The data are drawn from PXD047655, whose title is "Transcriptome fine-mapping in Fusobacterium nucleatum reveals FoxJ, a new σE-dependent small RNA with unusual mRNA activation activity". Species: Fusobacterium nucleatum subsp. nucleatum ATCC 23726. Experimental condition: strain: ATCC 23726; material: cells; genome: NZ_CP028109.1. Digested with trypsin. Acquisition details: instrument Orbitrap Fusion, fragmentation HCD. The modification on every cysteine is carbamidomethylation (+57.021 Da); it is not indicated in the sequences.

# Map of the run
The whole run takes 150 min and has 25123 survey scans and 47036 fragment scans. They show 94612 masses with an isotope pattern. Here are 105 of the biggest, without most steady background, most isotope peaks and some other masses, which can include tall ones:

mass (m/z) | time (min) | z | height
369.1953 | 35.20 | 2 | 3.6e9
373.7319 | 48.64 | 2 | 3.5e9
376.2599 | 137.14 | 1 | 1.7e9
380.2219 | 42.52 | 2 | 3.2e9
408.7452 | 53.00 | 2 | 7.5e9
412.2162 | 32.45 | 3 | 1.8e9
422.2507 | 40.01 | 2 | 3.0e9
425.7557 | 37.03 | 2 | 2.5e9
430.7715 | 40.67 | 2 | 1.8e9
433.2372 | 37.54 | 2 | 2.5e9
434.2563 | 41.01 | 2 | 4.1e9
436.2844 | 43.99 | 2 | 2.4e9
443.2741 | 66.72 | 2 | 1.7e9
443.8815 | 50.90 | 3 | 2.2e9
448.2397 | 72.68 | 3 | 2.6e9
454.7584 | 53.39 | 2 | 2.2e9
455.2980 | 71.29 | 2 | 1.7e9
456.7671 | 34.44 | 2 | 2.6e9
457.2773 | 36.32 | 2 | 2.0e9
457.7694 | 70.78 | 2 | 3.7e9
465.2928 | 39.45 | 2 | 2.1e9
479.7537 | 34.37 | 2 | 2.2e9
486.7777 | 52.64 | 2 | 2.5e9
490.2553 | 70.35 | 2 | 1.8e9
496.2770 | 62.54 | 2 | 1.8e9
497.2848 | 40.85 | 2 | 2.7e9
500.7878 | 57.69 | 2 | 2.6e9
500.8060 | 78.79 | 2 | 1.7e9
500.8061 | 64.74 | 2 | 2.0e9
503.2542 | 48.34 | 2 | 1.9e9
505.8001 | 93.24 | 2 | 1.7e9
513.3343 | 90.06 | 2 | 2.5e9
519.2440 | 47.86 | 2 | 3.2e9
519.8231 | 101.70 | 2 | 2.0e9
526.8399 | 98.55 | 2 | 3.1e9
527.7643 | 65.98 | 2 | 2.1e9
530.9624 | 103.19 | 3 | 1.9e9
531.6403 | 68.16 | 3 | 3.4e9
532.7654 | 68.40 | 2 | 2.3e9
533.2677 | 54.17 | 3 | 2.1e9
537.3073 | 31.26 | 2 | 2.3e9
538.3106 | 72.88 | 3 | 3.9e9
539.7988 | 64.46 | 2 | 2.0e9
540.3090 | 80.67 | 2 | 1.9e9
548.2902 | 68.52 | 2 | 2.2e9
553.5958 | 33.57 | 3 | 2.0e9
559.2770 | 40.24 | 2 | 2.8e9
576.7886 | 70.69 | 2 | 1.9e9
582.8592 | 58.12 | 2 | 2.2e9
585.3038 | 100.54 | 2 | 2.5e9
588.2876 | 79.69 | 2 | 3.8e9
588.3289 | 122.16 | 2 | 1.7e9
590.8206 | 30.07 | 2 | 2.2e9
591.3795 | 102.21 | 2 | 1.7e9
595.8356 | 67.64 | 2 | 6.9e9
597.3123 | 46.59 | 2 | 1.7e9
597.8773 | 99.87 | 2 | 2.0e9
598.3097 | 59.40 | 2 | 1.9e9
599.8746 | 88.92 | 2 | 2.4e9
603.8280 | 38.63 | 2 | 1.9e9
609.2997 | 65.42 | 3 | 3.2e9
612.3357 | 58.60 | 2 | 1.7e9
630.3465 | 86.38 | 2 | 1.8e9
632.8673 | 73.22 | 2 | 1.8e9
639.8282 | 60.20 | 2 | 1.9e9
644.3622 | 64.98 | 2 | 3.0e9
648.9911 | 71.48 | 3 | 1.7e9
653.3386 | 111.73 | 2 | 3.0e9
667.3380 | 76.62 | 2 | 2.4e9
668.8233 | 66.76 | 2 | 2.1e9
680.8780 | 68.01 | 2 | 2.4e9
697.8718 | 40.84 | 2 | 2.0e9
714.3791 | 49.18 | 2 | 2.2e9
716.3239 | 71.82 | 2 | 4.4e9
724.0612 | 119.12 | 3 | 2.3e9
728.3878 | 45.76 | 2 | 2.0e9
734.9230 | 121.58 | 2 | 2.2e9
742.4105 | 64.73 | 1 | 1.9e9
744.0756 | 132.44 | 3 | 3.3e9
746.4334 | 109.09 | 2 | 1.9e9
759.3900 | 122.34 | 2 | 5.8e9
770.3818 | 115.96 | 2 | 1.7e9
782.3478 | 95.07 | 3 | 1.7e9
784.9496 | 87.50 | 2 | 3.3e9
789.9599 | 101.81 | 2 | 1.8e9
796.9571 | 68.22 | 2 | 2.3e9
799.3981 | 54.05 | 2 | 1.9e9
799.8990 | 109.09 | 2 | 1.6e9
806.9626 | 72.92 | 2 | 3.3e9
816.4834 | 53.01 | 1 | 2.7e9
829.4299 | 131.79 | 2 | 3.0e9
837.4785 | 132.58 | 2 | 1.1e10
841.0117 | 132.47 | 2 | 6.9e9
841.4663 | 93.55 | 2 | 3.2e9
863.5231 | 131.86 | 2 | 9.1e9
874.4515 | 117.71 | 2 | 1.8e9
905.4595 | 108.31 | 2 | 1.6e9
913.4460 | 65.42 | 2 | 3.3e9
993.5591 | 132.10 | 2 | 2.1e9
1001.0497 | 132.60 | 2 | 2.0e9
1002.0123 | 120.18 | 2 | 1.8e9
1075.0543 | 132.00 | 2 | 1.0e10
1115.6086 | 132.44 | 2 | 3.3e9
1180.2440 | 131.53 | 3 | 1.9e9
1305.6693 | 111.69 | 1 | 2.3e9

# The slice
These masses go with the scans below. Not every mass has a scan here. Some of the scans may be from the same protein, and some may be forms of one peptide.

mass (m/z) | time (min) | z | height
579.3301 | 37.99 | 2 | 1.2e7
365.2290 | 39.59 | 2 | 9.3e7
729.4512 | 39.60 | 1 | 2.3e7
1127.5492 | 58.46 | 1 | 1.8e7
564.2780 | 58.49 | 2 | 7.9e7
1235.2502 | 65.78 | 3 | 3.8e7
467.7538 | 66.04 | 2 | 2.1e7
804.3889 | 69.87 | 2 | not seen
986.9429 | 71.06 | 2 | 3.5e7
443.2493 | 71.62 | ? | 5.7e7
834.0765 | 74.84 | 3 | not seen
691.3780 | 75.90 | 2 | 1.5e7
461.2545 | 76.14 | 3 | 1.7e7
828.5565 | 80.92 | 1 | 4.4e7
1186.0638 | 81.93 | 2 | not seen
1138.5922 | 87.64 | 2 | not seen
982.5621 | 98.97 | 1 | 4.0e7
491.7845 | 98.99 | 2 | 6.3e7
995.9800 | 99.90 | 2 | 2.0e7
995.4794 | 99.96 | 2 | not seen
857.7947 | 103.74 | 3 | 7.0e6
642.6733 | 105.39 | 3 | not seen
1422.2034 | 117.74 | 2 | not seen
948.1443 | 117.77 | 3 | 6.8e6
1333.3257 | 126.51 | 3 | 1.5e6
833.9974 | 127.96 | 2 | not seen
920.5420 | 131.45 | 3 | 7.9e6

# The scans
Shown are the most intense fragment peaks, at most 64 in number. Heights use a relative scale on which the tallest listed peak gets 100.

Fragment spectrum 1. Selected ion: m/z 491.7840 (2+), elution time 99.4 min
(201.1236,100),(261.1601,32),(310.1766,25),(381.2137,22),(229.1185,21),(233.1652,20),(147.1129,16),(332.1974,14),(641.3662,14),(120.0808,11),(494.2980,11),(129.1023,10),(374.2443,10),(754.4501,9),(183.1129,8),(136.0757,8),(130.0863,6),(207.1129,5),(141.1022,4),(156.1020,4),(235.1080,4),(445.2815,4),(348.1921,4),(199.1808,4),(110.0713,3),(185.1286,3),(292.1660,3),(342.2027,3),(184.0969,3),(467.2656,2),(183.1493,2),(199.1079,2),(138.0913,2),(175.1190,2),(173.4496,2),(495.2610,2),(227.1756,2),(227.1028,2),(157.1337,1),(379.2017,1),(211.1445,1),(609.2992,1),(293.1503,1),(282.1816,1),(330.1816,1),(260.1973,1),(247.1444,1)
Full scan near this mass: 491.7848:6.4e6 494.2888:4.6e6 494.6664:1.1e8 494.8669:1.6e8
Proposed sequence: DLLFIAYK, confident, 98%
Peak identities:
  147.1129 y1
  310.1766 y2
  381.2137 y3
  494.2980 y4
  641.3662 y5
  754.4501 y6
  229.1185 b2
  342.2027 b3
  129.1023 y1-H2O
  130.0863 y1-NH3
  292.1660 y2-H2O
  293.1503 y2-NH3
  201.1236 a2
  157.1337 internal IA-CO
  185.1286 internal IA
  199.1808 internal LL-CO
  207.1129 internal AY-CO
  227.1756 internal LL
  233.1652 internal LF-CO
  235.1080 internal AY
  261.1601 internal LF
  332.1974 internal FIA
  348.1921 internal IAY
  374.2443 internal LLF
  445.2815 internal LFIA
  495.2610 internal FIAY
  120.0808 Imm-F
  136.0757 Imm-Y

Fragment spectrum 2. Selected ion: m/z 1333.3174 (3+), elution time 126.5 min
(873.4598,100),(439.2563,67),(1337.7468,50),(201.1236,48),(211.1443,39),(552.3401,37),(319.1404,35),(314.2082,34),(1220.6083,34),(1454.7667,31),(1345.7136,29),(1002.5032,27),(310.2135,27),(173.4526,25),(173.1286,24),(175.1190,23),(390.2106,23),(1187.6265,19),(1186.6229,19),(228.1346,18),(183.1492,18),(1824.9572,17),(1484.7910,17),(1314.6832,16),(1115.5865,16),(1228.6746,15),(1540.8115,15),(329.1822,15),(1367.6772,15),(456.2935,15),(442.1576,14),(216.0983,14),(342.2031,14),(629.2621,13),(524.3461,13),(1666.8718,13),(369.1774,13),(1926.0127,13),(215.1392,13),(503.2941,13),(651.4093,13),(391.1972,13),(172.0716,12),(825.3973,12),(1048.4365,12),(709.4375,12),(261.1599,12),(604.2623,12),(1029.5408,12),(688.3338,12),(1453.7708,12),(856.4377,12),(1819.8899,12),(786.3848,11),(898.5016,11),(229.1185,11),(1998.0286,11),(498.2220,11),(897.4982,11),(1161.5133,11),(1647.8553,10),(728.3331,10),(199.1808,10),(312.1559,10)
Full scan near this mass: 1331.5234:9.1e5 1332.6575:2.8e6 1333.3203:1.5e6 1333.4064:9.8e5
Proposed sequence: no peptide assigned

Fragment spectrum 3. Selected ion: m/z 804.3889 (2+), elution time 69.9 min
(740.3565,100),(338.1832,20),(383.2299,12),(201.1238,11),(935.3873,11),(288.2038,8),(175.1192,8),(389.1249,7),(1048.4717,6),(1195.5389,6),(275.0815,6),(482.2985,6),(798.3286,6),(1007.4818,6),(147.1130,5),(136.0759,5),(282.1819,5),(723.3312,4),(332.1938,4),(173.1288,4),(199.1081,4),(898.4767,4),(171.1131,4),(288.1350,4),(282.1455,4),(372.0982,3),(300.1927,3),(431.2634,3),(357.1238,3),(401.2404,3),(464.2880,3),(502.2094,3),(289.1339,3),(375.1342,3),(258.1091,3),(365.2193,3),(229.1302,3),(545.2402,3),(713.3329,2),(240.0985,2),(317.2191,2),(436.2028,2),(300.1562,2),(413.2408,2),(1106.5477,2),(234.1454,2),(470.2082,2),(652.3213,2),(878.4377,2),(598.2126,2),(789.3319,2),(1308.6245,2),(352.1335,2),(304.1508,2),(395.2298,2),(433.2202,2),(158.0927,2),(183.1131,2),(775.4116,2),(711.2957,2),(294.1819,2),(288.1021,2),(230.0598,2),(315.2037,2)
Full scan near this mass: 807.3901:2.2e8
Proposed sequence: TPTLFIHSEEDYR, confident, 99%
Peak identities:
  175.1192 y1
  338.1832 y2
  711.2957 y5
  798.3286 y6
  935.3873 y7
  1048.4717 y8
  1195.5389 y9
  1308.6245 y10
  199.1081 b2
  300.1562 b3
  413.2408 b4
  158.0927 y1-NH3
  282.1455 b3-H2O
  395.2298 b4-H2O
  171.1131 a2
  136.0759 Imm-Y

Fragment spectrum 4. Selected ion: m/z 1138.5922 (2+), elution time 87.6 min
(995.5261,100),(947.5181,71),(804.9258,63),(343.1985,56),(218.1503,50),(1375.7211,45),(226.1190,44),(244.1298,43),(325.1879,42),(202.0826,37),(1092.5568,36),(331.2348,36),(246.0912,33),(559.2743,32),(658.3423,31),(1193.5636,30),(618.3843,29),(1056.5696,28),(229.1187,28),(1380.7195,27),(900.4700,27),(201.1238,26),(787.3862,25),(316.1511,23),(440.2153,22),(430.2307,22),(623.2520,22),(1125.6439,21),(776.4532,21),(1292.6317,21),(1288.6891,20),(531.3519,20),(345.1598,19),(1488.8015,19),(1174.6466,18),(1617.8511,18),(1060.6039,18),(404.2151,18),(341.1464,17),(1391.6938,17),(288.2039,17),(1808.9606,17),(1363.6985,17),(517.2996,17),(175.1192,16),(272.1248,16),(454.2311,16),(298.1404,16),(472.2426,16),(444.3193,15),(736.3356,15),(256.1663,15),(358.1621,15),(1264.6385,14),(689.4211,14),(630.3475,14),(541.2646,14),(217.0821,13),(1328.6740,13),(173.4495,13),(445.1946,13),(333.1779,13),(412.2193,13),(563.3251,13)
Proposed sequence: unknown
Several fragments fit a peptide of similar m/z: DKVSEVELSNNIGNSASSLLAK, 2+, precursor 1138.09. Ions: y2 218.1503, b2 244.1298, y3 331.2348, b3 343.1985, b4 430.2307, y4 444.3193, y5 531.3519, b5 559.2743, y6 618.3843, b6 658.3423, y7 689.4211, y8 776.4532, b7 787.3862, b8 900.4700, y10 947.5181, y11 1060.6039, y12 1174.6466, y13 1288.6891, b12 1328.6740, y14 1375.7211, y15 1488.8015, y16 1617.8511

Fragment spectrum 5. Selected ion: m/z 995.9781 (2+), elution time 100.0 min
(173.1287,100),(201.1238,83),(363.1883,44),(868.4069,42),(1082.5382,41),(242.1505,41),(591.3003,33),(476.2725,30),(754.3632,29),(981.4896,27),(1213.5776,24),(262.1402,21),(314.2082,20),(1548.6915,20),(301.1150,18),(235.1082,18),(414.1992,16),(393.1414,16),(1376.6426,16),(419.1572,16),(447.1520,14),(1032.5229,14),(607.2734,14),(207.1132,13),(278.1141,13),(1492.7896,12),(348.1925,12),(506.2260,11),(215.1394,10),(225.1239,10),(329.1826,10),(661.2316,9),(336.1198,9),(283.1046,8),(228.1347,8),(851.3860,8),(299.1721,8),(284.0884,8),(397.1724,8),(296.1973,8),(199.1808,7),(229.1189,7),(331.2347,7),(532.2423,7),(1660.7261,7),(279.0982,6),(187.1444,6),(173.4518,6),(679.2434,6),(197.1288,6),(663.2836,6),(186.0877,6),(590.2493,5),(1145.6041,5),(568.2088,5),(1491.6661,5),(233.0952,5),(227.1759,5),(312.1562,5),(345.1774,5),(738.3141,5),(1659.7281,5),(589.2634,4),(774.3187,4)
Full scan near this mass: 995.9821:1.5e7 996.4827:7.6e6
Proposed sequence: SILQGDYMTLNYDITDK isolated at M+1, tentative, 50%; SLLQGDYMTLNYDITDK isolated at M+1, tentative, 50%
Leucine and isoleucine cannot be told apart here.
Peak identities, taking the likeliest candidate:
  262.1402 y2
  363.1883 y3
  476.2725 y4
  591.3003 y5
  754.3632 y6
  868.4069 y7
  981.4896 y8
  1082.5382 y9
  1213.5776 y10
  1376.6426 y11
  1491.6661 y12
  1548.6915 y13
  201.1238 b2
  314.2082 b3
  345.1774 y3-H2O
  851.3860 y7-NH3
  1659.7281 y14-NH3
  296.1973 b3-H2O
  173.1287 a2
  186.0877 internal QG
  187.1444 internal TL-CO
  197.1288 internal TL-H2O
  199.1808 internal IL-CO
  215.1394 internal TL
  227.1759 internal IL
  228.1347 internal LN
  229.1189 internal DI
  233.0952 internal MT
  242.1505 internal LQ
  278.1141 internal NY
  279.0982 internal DY
  299.1721 internal LQG
  301.1150 internal QGD
  329.1826 internal TLN
  336.1198 internal GDY
  393.1414 internal NYD
  414.1992 internal LQGD
  506.2260 internal LNYD
  1660.7261 y14-NH3+i

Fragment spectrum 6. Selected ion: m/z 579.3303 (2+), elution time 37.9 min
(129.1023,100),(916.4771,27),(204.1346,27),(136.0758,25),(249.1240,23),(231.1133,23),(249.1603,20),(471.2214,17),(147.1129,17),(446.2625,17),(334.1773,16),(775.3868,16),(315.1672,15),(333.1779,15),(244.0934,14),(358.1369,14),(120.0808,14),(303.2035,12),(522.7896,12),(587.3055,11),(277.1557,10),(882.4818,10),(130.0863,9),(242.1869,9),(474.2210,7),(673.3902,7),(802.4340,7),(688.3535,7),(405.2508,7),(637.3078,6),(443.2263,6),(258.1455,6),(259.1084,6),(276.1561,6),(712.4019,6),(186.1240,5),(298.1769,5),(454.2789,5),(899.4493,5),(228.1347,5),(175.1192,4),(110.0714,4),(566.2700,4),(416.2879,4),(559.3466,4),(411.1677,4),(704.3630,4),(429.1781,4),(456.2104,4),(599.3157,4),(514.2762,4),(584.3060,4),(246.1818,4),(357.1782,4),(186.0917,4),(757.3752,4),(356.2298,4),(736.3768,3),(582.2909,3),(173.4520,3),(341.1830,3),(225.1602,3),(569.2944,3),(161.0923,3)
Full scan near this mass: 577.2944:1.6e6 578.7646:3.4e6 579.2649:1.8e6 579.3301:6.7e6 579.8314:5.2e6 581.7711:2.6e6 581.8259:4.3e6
Proposed sequence: LKNENIIEGK, confident, 99%
Peak identities:
  147.1129 y1
  204.1346 y2
  333.1779 y3
  446.2625 y4
  559.3466 y5
  673.3902 y6
  802.4340 y7
  916.4771 y8
  522.7896 y9²⁺
  242.1869 b2
  356.2298 b3
  599.3157 b5
  712.4019 b6
  129.1023 y1-H2O
  130.0863 y1-NH3
  186.1240 y2-H2O
  315.1672 y3-H2O
  899.4493 y8-NH3
  514.2762 y9-NH3²⁺
  225.1602 b2-NH3
  582.2909 b5-NH3
  357.1782 internal ENI
  358.1369 internal NEN
  471.2214 internal NENI

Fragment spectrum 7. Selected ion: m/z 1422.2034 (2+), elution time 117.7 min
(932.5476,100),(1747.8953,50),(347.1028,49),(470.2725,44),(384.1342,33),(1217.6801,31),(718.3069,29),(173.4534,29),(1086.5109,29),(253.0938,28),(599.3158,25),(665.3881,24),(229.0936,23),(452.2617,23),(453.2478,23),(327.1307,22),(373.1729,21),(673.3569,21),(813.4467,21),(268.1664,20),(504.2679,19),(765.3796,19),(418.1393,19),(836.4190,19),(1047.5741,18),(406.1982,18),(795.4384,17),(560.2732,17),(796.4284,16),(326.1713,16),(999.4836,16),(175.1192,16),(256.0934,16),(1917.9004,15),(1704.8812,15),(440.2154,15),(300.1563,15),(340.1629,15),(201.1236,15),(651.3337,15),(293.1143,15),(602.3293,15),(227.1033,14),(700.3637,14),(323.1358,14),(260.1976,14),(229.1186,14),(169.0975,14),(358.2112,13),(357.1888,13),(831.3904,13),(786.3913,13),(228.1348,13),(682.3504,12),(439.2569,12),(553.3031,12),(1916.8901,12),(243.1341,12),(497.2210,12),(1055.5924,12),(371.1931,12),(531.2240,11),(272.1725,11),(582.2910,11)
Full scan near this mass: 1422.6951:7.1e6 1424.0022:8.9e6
Proposed sequence: NNKLETIIPDN[+0.9840]LYDISYANFIEDK, tentative, 60%; NNKLETIIPDNLYDISYANFIEDK isolated at M+1, doubtful, 30%
The 1 Da shift has two readings: isotope or deamidation.
Peak identities, taking the likeliest candidate:
  504.2679 y4
  651.3337 y5
  765.3796 y6
  836.4190 y7
  999.4836 y8
  1086.5109 y9
  229.0936 b2
  357.1888 b3
  470.2725 b4
  599.3158 b5
  700.3637 b6
  813.4467 b7
  373.1729 y3-H2O
  340.1629 b3-NH3
  452.2617 b4-H2O
  453.2478 b4-NH3
  582.2910 b5-NH3
  682.3504 b6-H2O
  795.4384 b7-H2O
  796.4284 b7-NH3
  326.1713 internal IPD
  439.2569 internal IIPD

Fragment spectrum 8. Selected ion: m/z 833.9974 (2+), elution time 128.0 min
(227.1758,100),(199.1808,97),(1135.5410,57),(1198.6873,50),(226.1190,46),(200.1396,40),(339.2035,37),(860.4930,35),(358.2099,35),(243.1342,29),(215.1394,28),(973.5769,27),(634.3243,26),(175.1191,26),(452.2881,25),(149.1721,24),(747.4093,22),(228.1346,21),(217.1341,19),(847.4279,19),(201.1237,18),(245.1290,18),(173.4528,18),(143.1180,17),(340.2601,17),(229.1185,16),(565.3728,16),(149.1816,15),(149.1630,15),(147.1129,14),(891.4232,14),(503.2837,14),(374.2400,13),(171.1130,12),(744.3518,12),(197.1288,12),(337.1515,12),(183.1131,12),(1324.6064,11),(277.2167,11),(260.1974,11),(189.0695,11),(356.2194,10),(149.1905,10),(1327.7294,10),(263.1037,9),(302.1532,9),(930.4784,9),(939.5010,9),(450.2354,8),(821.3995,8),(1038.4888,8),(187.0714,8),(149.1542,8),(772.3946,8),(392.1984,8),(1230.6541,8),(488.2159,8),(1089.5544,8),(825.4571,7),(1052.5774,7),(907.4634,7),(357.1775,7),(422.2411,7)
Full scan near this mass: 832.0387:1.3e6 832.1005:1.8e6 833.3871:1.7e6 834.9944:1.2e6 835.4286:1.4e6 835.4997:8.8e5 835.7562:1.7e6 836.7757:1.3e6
Proposed sequence: IILEPQILLMENLK, confident, 99%
Peak identities:
  147.1129 y1
  260.1974 y2
  374.2400 y3
  503.2837 y4
  634.3243 y5
  747.4093 y6
  860.4930 y7
  973.5769 y8
  1198.6873 y10
  1327.7294 y11
  227.1758 b2
  340.2601 b3
  422.2411 y7-NH3²⁺
  199.1808 a2
  339.2035 internal PQI
  356.2194 internal ILE
  357.1775 internal ENL
  452.2881 internal PQIL
  488.2159 internal LMEN
  565.3728 internal PQILL

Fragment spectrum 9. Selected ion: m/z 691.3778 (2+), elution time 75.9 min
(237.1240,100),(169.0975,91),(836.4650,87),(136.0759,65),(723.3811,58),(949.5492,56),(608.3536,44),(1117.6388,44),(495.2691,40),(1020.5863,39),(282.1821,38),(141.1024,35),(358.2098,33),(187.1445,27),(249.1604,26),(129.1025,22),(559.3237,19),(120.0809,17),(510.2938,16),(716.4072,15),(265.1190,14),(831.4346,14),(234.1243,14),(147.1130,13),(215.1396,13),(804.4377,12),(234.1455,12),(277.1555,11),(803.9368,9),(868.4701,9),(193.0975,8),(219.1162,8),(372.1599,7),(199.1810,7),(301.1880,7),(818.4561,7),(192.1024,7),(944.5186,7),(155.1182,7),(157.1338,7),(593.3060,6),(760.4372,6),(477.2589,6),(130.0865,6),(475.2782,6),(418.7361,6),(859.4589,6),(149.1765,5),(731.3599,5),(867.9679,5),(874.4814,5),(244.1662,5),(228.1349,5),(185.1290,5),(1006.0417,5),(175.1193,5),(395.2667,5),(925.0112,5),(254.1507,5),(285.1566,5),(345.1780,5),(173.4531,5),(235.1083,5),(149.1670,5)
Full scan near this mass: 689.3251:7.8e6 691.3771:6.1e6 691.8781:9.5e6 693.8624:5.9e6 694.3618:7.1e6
Proposed sequence: TYPAILDIHGGPK, confident, 99%
Peak identities:
  147.1130 y1
  244.1662 y2
  301.1880 y3
  358.2098 y4
  495.2691 y5
  608.3536 y6
  723.3811 y7
  836.4650 y8
  418.7361 y8²⁺
  949.5492 y9
  475.2782 y9²⁺
  1020.5863 y10
  1117.6388 y11
  559.3237 y11²⁺
  265.1190 b2
  129.1025 y1-H2O
  130.0865 y1-NH3
  818.4561 y8-H2O
  237.1240 a2
  141.1024 internal PA-CO
  157.1338 internal AI-CO
  169.0975 internal PA
  185.1290 internal AI
  282.1821 internal PAI
  395.2667 internal PAIL
  510.2938 internal PAILD
  136.0759 Imm-Y

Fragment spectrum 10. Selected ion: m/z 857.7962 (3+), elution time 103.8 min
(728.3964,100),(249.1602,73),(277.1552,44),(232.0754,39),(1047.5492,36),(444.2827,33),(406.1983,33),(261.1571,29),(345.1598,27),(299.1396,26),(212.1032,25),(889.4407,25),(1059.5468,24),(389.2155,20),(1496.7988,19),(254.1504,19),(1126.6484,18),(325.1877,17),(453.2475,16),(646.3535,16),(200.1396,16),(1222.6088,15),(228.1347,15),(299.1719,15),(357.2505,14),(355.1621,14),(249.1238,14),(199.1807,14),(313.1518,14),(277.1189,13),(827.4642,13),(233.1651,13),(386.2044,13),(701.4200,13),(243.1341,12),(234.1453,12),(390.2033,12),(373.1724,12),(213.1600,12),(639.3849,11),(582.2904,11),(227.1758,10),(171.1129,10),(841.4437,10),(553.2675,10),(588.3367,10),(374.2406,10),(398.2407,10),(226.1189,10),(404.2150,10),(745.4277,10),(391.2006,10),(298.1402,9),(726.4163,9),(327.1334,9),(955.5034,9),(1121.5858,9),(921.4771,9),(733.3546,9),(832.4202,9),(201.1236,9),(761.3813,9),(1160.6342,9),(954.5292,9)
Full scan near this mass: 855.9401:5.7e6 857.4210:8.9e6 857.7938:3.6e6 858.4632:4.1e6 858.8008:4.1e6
Proposed sequence: no confident match

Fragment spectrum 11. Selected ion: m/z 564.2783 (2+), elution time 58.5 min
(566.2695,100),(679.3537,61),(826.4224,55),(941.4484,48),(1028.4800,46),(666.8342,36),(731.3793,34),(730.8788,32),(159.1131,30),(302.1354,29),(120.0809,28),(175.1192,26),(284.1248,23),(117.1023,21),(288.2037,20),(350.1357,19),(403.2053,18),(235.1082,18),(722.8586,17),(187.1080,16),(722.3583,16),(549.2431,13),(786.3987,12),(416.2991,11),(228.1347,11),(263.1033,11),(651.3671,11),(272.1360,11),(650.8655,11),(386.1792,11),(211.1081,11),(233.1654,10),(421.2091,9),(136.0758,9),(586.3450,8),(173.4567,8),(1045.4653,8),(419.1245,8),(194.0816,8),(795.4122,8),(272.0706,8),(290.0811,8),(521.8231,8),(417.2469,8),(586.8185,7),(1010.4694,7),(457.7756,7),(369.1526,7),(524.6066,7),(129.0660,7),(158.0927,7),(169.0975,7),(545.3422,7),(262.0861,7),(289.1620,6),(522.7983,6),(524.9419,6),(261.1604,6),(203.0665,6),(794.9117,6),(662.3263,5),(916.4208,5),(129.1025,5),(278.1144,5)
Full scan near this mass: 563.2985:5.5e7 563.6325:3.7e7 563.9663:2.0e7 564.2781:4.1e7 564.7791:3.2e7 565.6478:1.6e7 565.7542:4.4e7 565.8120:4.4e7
Proposed sequence: VSDFIYNNR, confident, 99%
Peak identities:
  175.1192 y1
  289.1620 y2
  403.2053 y3
  566.2695 y4
  679.3537 y5
  826.4224 y6
  941.4484 y7
  1028.4800 y8
  187.1080 b2
  302.1354 b3
  158.0927 y1-NH3
  272.1360 y2-NH3
  386.1792 y3-NH3
  549.2431 y4-NH3
  662.3263 y5-NH3
  1010.4694 y8-H2O
  169.0975 b2-H2O
  284.1248 b3-H2O
  159.1131 a2
  203.0665 internal SD
  233.1654 internal FI-CO
  235.1082 internal DF-CO
  261.1604 internal FI
  263.1033 internal DF
  278.1144 internal YN
  350.1357 internal SDF
  120.0809 Imm-F
  136.0758 Imm-Y

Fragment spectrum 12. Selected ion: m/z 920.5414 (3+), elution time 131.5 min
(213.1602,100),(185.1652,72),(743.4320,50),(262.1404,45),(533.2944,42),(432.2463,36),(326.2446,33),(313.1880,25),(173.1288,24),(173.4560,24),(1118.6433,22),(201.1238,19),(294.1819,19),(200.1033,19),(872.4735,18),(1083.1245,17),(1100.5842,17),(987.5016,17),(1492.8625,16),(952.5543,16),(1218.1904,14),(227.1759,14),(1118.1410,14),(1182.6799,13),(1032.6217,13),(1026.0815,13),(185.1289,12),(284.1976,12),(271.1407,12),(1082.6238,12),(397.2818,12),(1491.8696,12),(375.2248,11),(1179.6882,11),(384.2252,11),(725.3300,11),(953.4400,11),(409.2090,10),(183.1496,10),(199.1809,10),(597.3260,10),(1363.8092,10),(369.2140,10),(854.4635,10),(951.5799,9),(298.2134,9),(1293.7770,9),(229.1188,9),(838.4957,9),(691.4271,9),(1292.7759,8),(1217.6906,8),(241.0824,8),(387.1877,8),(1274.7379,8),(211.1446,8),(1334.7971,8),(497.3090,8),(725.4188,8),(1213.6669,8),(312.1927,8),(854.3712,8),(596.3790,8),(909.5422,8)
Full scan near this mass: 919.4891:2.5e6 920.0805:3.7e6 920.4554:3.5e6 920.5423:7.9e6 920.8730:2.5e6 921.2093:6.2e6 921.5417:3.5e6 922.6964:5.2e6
Proposed sequence: VLLAQALFPRPNLLILDEPLTGIDK, confident, 99%
Peak identities:
  262.1404 y2
  375.2248 y3
  432.2463 y4
  533.2944 y5
  743.4320 y7
  872.4735 y8
  987.5016 y9
  1100.5842 y10
  1213.6669 y11
  952.5543 y17²⁺
  1026.0815 y18²⁺
  1082.6238 y19²⁺
  1118.1410 y20²⁺
  1217.6906 y22²⁺
  213.1602 b2
  326.2446 b3
  397.2818 b4
  596.3790 b6
  725.4188 y7-H2O
  854.4635 y8-H2O
  185.1652 a2
  183.1496 internal PL-CO
  185.1289 internal LA
  199.1809 internal LL-CO
  200.1033 internal AQ
  201.1238 internal LD-CO
  211.1446 internal PL
  227.1759 internal LL
  229.1188 internal LD
  271.1407 internal AQA
  294.1819 internal PLT-H2O
  298.2134 internal LLA
  312.1927 internal PLT
  313.1880 internal LAQ
  369.2140 internal PLTG
  384.2252 internal LAQA
  387.1877 internal TGID
  597.3260 internal PLTGID
  691.4271 internal PRPNLL
  1083.1245 y19²⁺+i
  1118.6433 y20²⁺+i
  1218.1904 y22²⁺+i

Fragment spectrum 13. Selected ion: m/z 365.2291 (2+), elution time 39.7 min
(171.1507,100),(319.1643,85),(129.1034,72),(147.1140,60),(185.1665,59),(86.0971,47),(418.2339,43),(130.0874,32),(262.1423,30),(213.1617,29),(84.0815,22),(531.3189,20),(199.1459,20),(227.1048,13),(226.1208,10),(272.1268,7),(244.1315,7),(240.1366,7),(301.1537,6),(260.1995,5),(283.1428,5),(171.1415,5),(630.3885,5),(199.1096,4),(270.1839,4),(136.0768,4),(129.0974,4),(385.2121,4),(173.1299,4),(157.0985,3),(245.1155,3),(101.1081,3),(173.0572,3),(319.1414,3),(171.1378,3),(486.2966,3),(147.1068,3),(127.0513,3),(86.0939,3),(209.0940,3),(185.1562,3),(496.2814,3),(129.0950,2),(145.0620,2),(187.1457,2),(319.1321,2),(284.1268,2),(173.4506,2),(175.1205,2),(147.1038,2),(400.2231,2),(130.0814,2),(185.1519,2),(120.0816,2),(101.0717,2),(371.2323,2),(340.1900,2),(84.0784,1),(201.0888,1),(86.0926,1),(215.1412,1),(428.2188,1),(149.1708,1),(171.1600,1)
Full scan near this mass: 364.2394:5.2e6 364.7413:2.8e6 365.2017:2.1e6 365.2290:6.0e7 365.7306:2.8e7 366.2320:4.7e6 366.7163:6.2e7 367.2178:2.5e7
Proposed sequence: VVLVGDK, confident, 99%
Peak identities:
  147.1140 y1
  262.1423 y2
  319.1643 y3
  418.2339 y4
  531.3189 y5
  630.3885 y6
  199.1459 b2
  129.1034 y1-H2O
  130.0874 y1-NH3
  244.1315 y2-H2O
  245.1155 y2-NH3
  301.1537 y3-H2O
  400.2231 y4-H2O
  171.1507 a2
  145.0620 internal GD-CO
  157.0985 internal VG
  173.0572 internal GD
  185.1665 internal VL-CO
  213.1617 internal VL
  270.1839 internal LVG
  272.1268 internal VGD
  385.2121 internal LVGD
  84.0815 Imm-K-NH3
  86.0971 Imm-L/I
  101.1081 Imm-K

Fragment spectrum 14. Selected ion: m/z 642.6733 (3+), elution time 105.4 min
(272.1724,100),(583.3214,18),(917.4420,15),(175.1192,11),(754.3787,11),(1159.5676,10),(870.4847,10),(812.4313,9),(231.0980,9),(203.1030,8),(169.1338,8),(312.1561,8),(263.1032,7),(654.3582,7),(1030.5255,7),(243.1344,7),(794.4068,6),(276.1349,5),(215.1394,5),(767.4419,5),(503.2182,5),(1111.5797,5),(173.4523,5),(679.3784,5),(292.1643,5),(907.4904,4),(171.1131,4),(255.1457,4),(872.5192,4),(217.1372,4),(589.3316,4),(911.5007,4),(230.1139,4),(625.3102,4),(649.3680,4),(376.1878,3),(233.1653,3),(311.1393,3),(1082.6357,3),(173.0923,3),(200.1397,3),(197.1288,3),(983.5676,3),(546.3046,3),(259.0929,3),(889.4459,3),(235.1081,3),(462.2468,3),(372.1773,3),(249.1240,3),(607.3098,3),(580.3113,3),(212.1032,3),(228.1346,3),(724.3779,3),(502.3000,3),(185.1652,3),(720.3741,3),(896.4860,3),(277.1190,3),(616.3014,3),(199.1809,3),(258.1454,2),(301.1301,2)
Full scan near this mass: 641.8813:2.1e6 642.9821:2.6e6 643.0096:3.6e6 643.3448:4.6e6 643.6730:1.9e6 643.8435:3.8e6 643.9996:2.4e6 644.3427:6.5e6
Proposed sequence: KLDSYFYLELAPVDPR, confident, 99%
Peak identities:
  175.1192 y1
  272.1724 y2
  583.3214 y5
  292.1643 y5²⁺
  654.3582 y6
  767.4419 y7
  896.4860 y8
  607.3098 b5
  754.3787 b6
  917.4420 b7
  1030.5255 b8
  1159.5676 b9
  255.1457 y2-NH3
  889.4459 a7
  169.1338 internal PV-CO
  197.1288 internal PV
  215.1394 internal LE-CO
  243.1344 internal LE
  311.1393 internal YF
  312.1561 internal PVD
Further peaks fit a co-eluting peptide: TEIGAFQVVLPNIHYVK, 3+, precursor 643.36. Ions: b2 231.0980, y4 546.3046, y7 870.4847, y8 983.5676, y9 1082.6357

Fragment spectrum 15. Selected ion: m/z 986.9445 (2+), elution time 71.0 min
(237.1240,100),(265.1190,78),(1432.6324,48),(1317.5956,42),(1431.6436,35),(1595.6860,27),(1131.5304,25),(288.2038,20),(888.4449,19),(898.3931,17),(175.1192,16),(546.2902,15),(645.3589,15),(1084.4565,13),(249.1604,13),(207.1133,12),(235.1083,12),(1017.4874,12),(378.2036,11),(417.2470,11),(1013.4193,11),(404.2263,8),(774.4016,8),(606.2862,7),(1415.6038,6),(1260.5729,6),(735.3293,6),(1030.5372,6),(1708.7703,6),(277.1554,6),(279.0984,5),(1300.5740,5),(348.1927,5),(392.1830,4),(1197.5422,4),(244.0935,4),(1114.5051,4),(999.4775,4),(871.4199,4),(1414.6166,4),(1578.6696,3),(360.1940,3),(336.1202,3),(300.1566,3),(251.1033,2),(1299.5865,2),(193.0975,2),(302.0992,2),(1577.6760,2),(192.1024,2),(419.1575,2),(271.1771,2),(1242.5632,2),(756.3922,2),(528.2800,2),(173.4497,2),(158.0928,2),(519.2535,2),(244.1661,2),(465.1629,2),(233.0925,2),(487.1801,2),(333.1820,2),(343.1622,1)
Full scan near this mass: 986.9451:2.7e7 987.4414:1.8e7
Proposed sequence: TYIYDGENENEVEEIR, confident, 99%
Peak identities:
  175.1192 y1
  288.2038 y2
  417.2470 y3
  546.2902 y4
  645.3589 y5
  774.4016 y6
  888.4449 y7
  1017.4874 y8
  1131.5304 y9
  1260.5729 y10
  1317.5956 y11
  1432.6324 y12
  1595.6860 y13
  1708.7703 y14
  265.1190 b2
  378.2036 b3
  158.0928 y1-NH3
  271.1771 y2-NH3
  528.2800 y4-H2O
  756.3922 y6-H2O
  871.4199 y7-NH3
  999.4775 y8-H2O
  1114.5051 y9-NH3
  1242.5632 y10-H2O
  1299.5865 y11-H2O
  1300.5740 y11-NH3
  1414.6166 y12-H2O
  1415.6038 y12-NH3
  1577.6760 y13-H2O
  1578.6696 y13-NH3
  360.1940 b3-H2O
  237.1240 a2
  244.0935 internal EN
  249.1604 internal YI-CO
  251.1033 internal YD-CO
  277.1554 internal YI
  279.0984 internal YD
  302.0992 internal DGE
  336.1202 internal YDG
  343.1622 internal NEV
  392.1830 internal IYD
  465.1629 internal YDGE
  487.1801 internal ENEN

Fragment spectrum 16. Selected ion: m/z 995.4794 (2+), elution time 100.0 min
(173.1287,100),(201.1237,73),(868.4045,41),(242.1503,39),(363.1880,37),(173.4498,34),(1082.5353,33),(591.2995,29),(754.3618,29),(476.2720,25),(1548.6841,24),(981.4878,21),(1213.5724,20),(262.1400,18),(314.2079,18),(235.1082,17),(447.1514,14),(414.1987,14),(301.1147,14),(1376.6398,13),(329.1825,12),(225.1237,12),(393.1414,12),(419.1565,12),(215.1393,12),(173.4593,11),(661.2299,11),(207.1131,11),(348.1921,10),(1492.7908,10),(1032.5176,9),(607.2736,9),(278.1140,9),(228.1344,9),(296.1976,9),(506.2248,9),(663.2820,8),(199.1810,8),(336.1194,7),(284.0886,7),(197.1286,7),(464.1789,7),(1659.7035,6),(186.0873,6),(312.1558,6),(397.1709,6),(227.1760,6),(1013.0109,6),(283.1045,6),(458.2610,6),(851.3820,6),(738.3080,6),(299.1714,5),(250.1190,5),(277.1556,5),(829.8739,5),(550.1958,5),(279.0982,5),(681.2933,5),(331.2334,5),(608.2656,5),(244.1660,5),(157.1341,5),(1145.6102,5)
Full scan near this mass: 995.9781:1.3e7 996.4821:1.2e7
Proposed sequence: SILQGDYMTLNYDITDK, leaning, 70%; SLLQGDYMTLNYDITDK, doubtful, 30%
Leucine and isoleucine cannot be told apart here.
Peak identities, taking the likeliest candidate:
  262.1400 y2
  363.1880 y3
  476.2720 y4
  591.2995 y5
  754.3618 y6
  868.4045 y7
  981.4878 y8
  1082.5353 y9
  1213.5724 y10
  1376.6398 y11
  1548.6841 y13
  201.1237 b2
  314.2079 b3
  458.2610 y4-H2O
  851.3820 y7-NH3
  829.8739 y14-H2O²⁺
  296.1976 b3-H2O
  173.1287 a2
  186.0873 internal QG
  197.1286 internal TL-H2O
  199.1810 internal IL-CO
  215.1393 internal TL
  227.1760 internal IL
  228.1344 internal LN
  242.1503 internal LQ
  250.1190 internal NY-CO
  278.1140 internal NY
  279.0982 internal DY
  299.1714 internal LQG
  301.1147 internal QGD
  329.1825 internal TLN
  336.1194 internal GDY
  393.1414 internal NYD
  414.1987 internal LQGD
  464.1789 internal QGDY
  506.2248 internal LNYD

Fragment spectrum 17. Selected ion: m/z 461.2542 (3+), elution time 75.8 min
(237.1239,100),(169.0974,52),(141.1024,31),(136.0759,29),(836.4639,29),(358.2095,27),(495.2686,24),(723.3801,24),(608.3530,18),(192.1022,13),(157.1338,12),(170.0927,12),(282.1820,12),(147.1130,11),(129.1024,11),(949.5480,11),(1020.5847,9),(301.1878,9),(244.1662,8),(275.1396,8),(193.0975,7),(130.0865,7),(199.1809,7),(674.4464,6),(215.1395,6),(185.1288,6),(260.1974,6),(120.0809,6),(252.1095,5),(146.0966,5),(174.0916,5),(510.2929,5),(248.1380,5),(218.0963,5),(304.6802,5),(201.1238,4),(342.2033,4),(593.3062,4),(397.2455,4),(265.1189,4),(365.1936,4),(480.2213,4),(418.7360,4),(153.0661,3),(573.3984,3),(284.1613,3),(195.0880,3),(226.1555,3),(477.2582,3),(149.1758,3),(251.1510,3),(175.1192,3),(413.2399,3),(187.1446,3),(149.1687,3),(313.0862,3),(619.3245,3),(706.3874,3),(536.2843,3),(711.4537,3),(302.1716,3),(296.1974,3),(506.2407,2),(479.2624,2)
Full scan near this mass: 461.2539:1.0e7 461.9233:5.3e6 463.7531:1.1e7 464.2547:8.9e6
Same neutral mass as scan 9, in a different charge state and at about the same time. Shared peaks include that scan's y4, y5, y6, y7, y8, y8²⁺, y9 and y10.
Proposed sequence: TYPAILDIHGGPK, confident, 99%
Peak identities:
  147.1130 y1
  244.1662 y2
  301.1878 y3
  358.2095 y4
  495.2686 y5
  248.1380 y5²⁺
  608.3530 y6
  304.6802 y6²⁺
  723.3801 y7
  836.4639 y8
  418.7360 y8²⁺
  949.5480 y9
  1020.5847 y10
  265.1189 b2
  129.1024 y1-H2O
  130.0865 y1-NH3
  226.1555 y2-H2O
  284.1613 y3-NH3
  237.1239 a2
  141.1024 internal PA-CO
  157.1338 internal AI-CO
  169.0974 internal PA
  185.1288 internal AI
  195.0880 internal HG
  251.1510 internal IH
  252.1095 internal HGG
  282.1820 internal PAI
  342.2033 internal ILD
  365.1936 internal IHGG
  413.2399 internal AILD
  479.2624 internal LDIH
  510.2929 internal PAILD
  136.0759 Imm-Y

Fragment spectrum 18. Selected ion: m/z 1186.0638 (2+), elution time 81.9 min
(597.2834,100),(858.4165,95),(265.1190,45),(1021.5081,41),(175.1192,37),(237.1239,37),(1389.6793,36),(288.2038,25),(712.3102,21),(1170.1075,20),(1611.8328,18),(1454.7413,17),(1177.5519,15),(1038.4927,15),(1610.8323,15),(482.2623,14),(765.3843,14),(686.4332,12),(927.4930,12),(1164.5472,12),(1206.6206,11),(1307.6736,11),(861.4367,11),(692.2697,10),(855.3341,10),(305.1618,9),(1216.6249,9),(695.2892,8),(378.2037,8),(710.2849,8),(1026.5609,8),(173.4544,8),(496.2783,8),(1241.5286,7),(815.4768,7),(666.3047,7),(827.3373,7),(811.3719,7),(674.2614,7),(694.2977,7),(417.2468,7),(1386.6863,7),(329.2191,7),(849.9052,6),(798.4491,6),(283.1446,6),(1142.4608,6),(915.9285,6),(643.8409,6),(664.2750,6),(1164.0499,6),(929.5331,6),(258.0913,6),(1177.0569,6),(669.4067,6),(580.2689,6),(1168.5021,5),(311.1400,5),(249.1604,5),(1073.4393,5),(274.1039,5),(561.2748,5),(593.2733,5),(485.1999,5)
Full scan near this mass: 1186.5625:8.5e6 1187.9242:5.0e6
Against scan 15, this peptide measures about 398.24 Da heavier. The peaks in common include that scan's b2, b3, y1, y2 and y3.
Proposed sequence: TYIYDGENENEVEEIRELR, fairly confident, 90%
Peak identities:
  175.1192 y1
  288.2038 y2
  417.2468 y3
  686.4332 y5
  815.4768 y6
  643.8409 y10²⁺
  765.3843 y12²⁺
  858.4165 y14²⁺
  915.9285 y15²⁺
  265.1190 b2
  378.2037 b3
  669.4067 y5-NH3
  798.4491 y6-NH3
  927.4930 y7-NH3
  1026.5609 y8-NH3
  849.9052 y14-NH3²⁺
  237.1239 a2
  1177.0569 precursor-H2O²⁺
  1177.5519 precursor-NH3²⁺

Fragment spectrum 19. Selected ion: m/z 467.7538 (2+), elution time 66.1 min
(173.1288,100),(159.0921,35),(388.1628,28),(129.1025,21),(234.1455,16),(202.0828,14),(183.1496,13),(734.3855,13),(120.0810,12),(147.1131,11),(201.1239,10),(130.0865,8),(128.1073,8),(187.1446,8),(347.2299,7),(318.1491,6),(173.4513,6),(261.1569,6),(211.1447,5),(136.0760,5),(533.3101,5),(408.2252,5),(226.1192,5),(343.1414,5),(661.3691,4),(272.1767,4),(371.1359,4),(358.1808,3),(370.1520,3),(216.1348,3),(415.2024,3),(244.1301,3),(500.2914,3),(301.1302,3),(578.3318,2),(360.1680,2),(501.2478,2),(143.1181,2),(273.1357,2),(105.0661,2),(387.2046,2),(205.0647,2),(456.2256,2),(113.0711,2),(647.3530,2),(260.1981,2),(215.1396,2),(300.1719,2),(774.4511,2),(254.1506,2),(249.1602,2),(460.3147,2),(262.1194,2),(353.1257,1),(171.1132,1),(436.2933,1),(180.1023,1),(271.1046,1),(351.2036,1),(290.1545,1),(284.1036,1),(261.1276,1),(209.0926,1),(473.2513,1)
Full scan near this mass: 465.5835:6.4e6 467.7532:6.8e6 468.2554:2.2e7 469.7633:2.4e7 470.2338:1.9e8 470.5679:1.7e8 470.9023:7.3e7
Proposed sequence: SISNWISK, fairly confident, 95%
Peak identities:
  147.1131 y1
  234.1455 y2
  347.2299 y3
  533.3101 y4
  647.3530 y5
  734.3855 y6
  201.1239 b2
  129.1025 y1-H2O
  130.0865 y1-NH3
  216.1348 y2-H2O
  173.1288 a2
  202.0828 internal SN
  272.1767 internal WI-CO
  273.1357 internal NW-CO
  300.1719 internal WI
  301.1302 internal NW
  370.1520 internal SNW-H2O
  387.2046 internal WIS
  388.1628 internal SNW
  501.2478 internal ISNW
  159.0921 Imm-W

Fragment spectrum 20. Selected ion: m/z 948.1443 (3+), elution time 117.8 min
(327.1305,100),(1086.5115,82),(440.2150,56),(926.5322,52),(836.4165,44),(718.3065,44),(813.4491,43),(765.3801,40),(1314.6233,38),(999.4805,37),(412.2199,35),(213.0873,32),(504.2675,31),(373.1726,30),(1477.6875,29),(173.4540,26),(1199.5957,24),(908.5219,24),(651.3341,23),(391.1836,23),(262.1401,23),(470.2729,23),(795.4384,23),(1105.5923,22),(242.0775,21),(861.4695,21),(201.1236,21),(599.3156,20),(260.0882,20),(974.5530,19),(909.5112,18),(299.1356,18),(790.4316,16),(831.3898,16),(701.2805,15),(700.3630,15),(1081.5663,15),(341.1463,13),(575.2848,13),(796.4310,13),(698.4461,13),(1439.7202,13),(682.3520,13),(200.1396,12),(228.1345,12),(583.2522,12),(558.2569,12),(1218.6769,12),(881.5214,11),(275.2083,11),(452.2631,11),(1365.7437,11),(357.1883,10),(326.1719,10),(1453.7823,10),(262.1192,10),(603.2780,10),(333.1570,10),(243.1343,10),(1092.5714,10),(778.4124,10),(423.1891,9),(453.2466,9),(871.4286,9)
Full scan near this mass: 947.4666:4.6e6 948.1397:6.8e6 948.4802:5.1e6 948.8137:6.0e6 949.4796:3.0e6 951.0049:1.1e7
Proposed sequence: NNKLETIIPDNLYDISYANFIEDK, confident, 99%
Peak identities:
  262.1401 y2
  391.1836 y3
  504.2675 y4
  651.3341 y5
  326.1719 y5²⁺
  765.3801 y6
  836.4165 y7
  999.4805 y8
  1086.5115 y9
  1199.5957 y10
  1314.6233 y11
  1477.6875 y12
  357.1883 b3
  470.2729 b4
  599.3156 b5
  700.3630 b6
  813.4491 b7
  926.5322 b8
  1365.7437 b12
  373.1726 y3-H2O
  452.2631 b4-H2O
  453.2466 b4-NH3
  682.3520 b6-H2O
  795.4384 b7-H2O
  908.5219 b8-H2O
  909.5112 b8-NH3
  200.1396 internal NL-CO
  201.1236 internal IS
  213.0873 internal PD
  228.1345 internal NL
  243.1343 internal LE
  262.1192 internal NF
  327.1305 internal PDN
  333.1570 internal ANF
  440.2150 internal IPDN
  603.2780 internal PDNLY
  718.3065 internal PDNLYD

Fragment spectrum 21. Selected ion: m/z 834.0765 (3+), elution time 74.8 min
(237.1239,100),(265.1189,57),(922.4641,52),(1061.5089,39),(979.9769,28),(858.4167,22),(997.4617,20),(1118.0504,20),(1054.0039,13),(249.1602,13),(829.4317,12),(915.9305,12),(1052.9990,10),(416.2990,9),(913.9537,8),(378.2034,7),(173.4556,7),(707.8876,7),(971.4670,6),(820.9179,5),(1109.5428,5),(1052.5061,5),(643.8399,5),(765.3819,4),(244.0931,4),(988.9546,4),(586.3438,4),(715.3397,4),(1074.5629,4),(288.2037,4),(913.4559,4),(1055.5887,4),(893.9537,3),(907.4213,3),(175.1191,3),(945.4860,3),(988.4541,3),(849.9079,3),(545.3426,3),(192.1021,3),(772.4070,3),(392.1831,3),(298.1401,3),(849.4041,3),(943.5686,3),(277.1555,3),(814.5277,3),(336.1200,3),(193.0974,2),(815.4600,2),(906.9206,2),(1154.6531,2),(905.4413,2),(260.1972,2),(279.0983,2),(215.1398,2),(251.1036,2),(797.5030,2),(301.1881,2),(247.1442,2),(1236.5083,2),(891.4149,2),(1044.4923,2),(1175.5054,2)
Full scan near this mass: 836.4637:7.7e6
Proposed sequence: TYIYDGENENEVEEIRELRK isolated at M+1, confident, 99%
Peak identities:
  416.2990 y3
  545.3426 y4
  814.5277 y6
  943.5686 y7
  586.3438 y9²⁺
  707.8876 y11²⁺
  772.4070 y12²⁺
  829.4317 y13²⁺
  893.9537 y14²⁺
  922.4641 y15²⁺
  979.9769 y16²⁺
  1061.5089 y17²⁺
  1118.0504 y18²⁺
  265.1189 b2
  378.2034 b3
  797.5030 y6-NH3
  1055.5887 y8-NH3
  1154.6531 y9-NH3
  820.9179 y13-NH3²⁺
  913.4559 y15-H2O²⁺
  913.9537 y15-NH3²⁺
  971.4670 y16-NH3²⁺
  1052.5061 y17-H2O²⁺
  1052.9990 y17-NH3²⁺
  1109.5428 y18-NH3²⁺
  237.1239 a2
  244.0931 internal EN
  249.1602 internal YI-CO
  251.1036 internal YD-CO
  277.1555 internal YI
  279.0983 internal YD
  336.1200 internal YDG
  392.1831 internal IYD

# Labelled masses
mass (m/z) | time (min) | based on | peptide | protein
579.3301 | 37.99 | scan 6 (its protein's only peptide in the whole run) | LKNENIIEGK | Transcriptional regulator, Rrf2 family (D5RD64) (rests on one peptide)
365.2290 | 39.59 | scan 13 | VVLVGDK | GDYXXLXY protein (D5RDG6)
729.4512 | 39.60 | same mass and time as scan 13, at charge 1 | VVLVGDK | GDYXXLXY protein (D5RDG6)
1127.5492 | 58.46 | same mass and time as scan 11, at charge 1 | VSDFIYNNR | GDYXXLXY protein (D5RDG6)
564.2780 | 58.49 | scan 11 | VSDFIYNNR | GDYXXLXY protein (D5RDG6)
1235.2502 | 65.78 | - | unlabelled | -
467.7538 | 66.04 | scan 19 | SISNWISK | dap2
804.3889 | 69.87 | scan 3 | TPTLFIHSEEDYR | dap2
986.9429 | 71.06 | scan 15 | TYIYDGENENEVEEIR | GDYXXLXY protein (D5RDG6)
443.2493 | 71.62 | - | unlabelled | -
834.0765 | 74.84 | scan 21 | TYIYDGENENEVEEIRELRK isolated at M+1 | GDYXXLXY protein (D5RDG6)
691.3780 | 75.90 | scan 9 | TYPAILDIHGGPK | dap2
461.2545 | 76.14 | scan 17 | TYPAILDIHGGPK | dap2
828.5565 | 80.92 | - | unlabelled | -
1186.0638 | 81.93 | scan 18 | TYIYDGENENEVEEIRELR | GDYXXLXY protein (D5RDG6)
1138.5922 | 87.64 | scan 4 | unlabelled | -
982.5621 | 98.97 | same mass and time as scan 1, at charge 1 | DLLFIAYK | GDYXXLXY protein (D5RDG6)
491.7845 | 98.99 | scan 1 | DLLFIAYK | GDYXXLXY protein (D5RDG6)
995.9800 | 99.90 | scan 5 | SILQGDYMTLNYDITDK isolated at M+1 (I or L uncertain) | GDYXXLXY protein (D5RDG6)
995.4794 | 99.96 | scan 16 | SILQGDYMTLNYDITDK (I or L uncertain) | GDYXXLXY protein (D5RDG6)
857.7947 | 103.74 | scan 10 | unlabelled | -
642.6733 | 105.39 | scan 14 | KLDSYFYLELAPVDPR | GDYXXLXY protein (D5RDG6)
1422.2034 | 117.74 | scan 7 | NNKLETIIPDN[+0.9840]LYDISYANFIEDK (uncertain) | dap2
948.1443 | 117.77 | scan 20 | NNKLETIIPDNLYDISYANFIEDK | dap2
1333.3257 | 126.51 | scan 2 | unlabelled | -
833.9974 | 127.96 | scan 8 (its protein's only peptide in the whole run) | IILEPQILLMENLK | ccpA (rests on one peptide)
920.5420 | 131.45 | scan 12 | VLLAQALFPRPNLLILDEPLTGIDK | ABC transporter, ATP-binding protein (D5REQ0)

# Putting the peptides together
- Scans 1, 5, 11, 13, 14, 15, 16, 18 and 21: 8 peptides of GDYXXLXY protein (HMPREF0397_1251, D5RDG6). These scans cover residues 33-94, 127-134 and 165-171 of its 186 residues.
- Scans 3, 7, 9, 17, 19 and 20: 4 peptides of Peptidase, S9A/B/C family, catalytic domain protein (dap2, D5RCG9). These scans cover residues 241-264, 433-445, 544-551 and 591-603 of its 660 residues.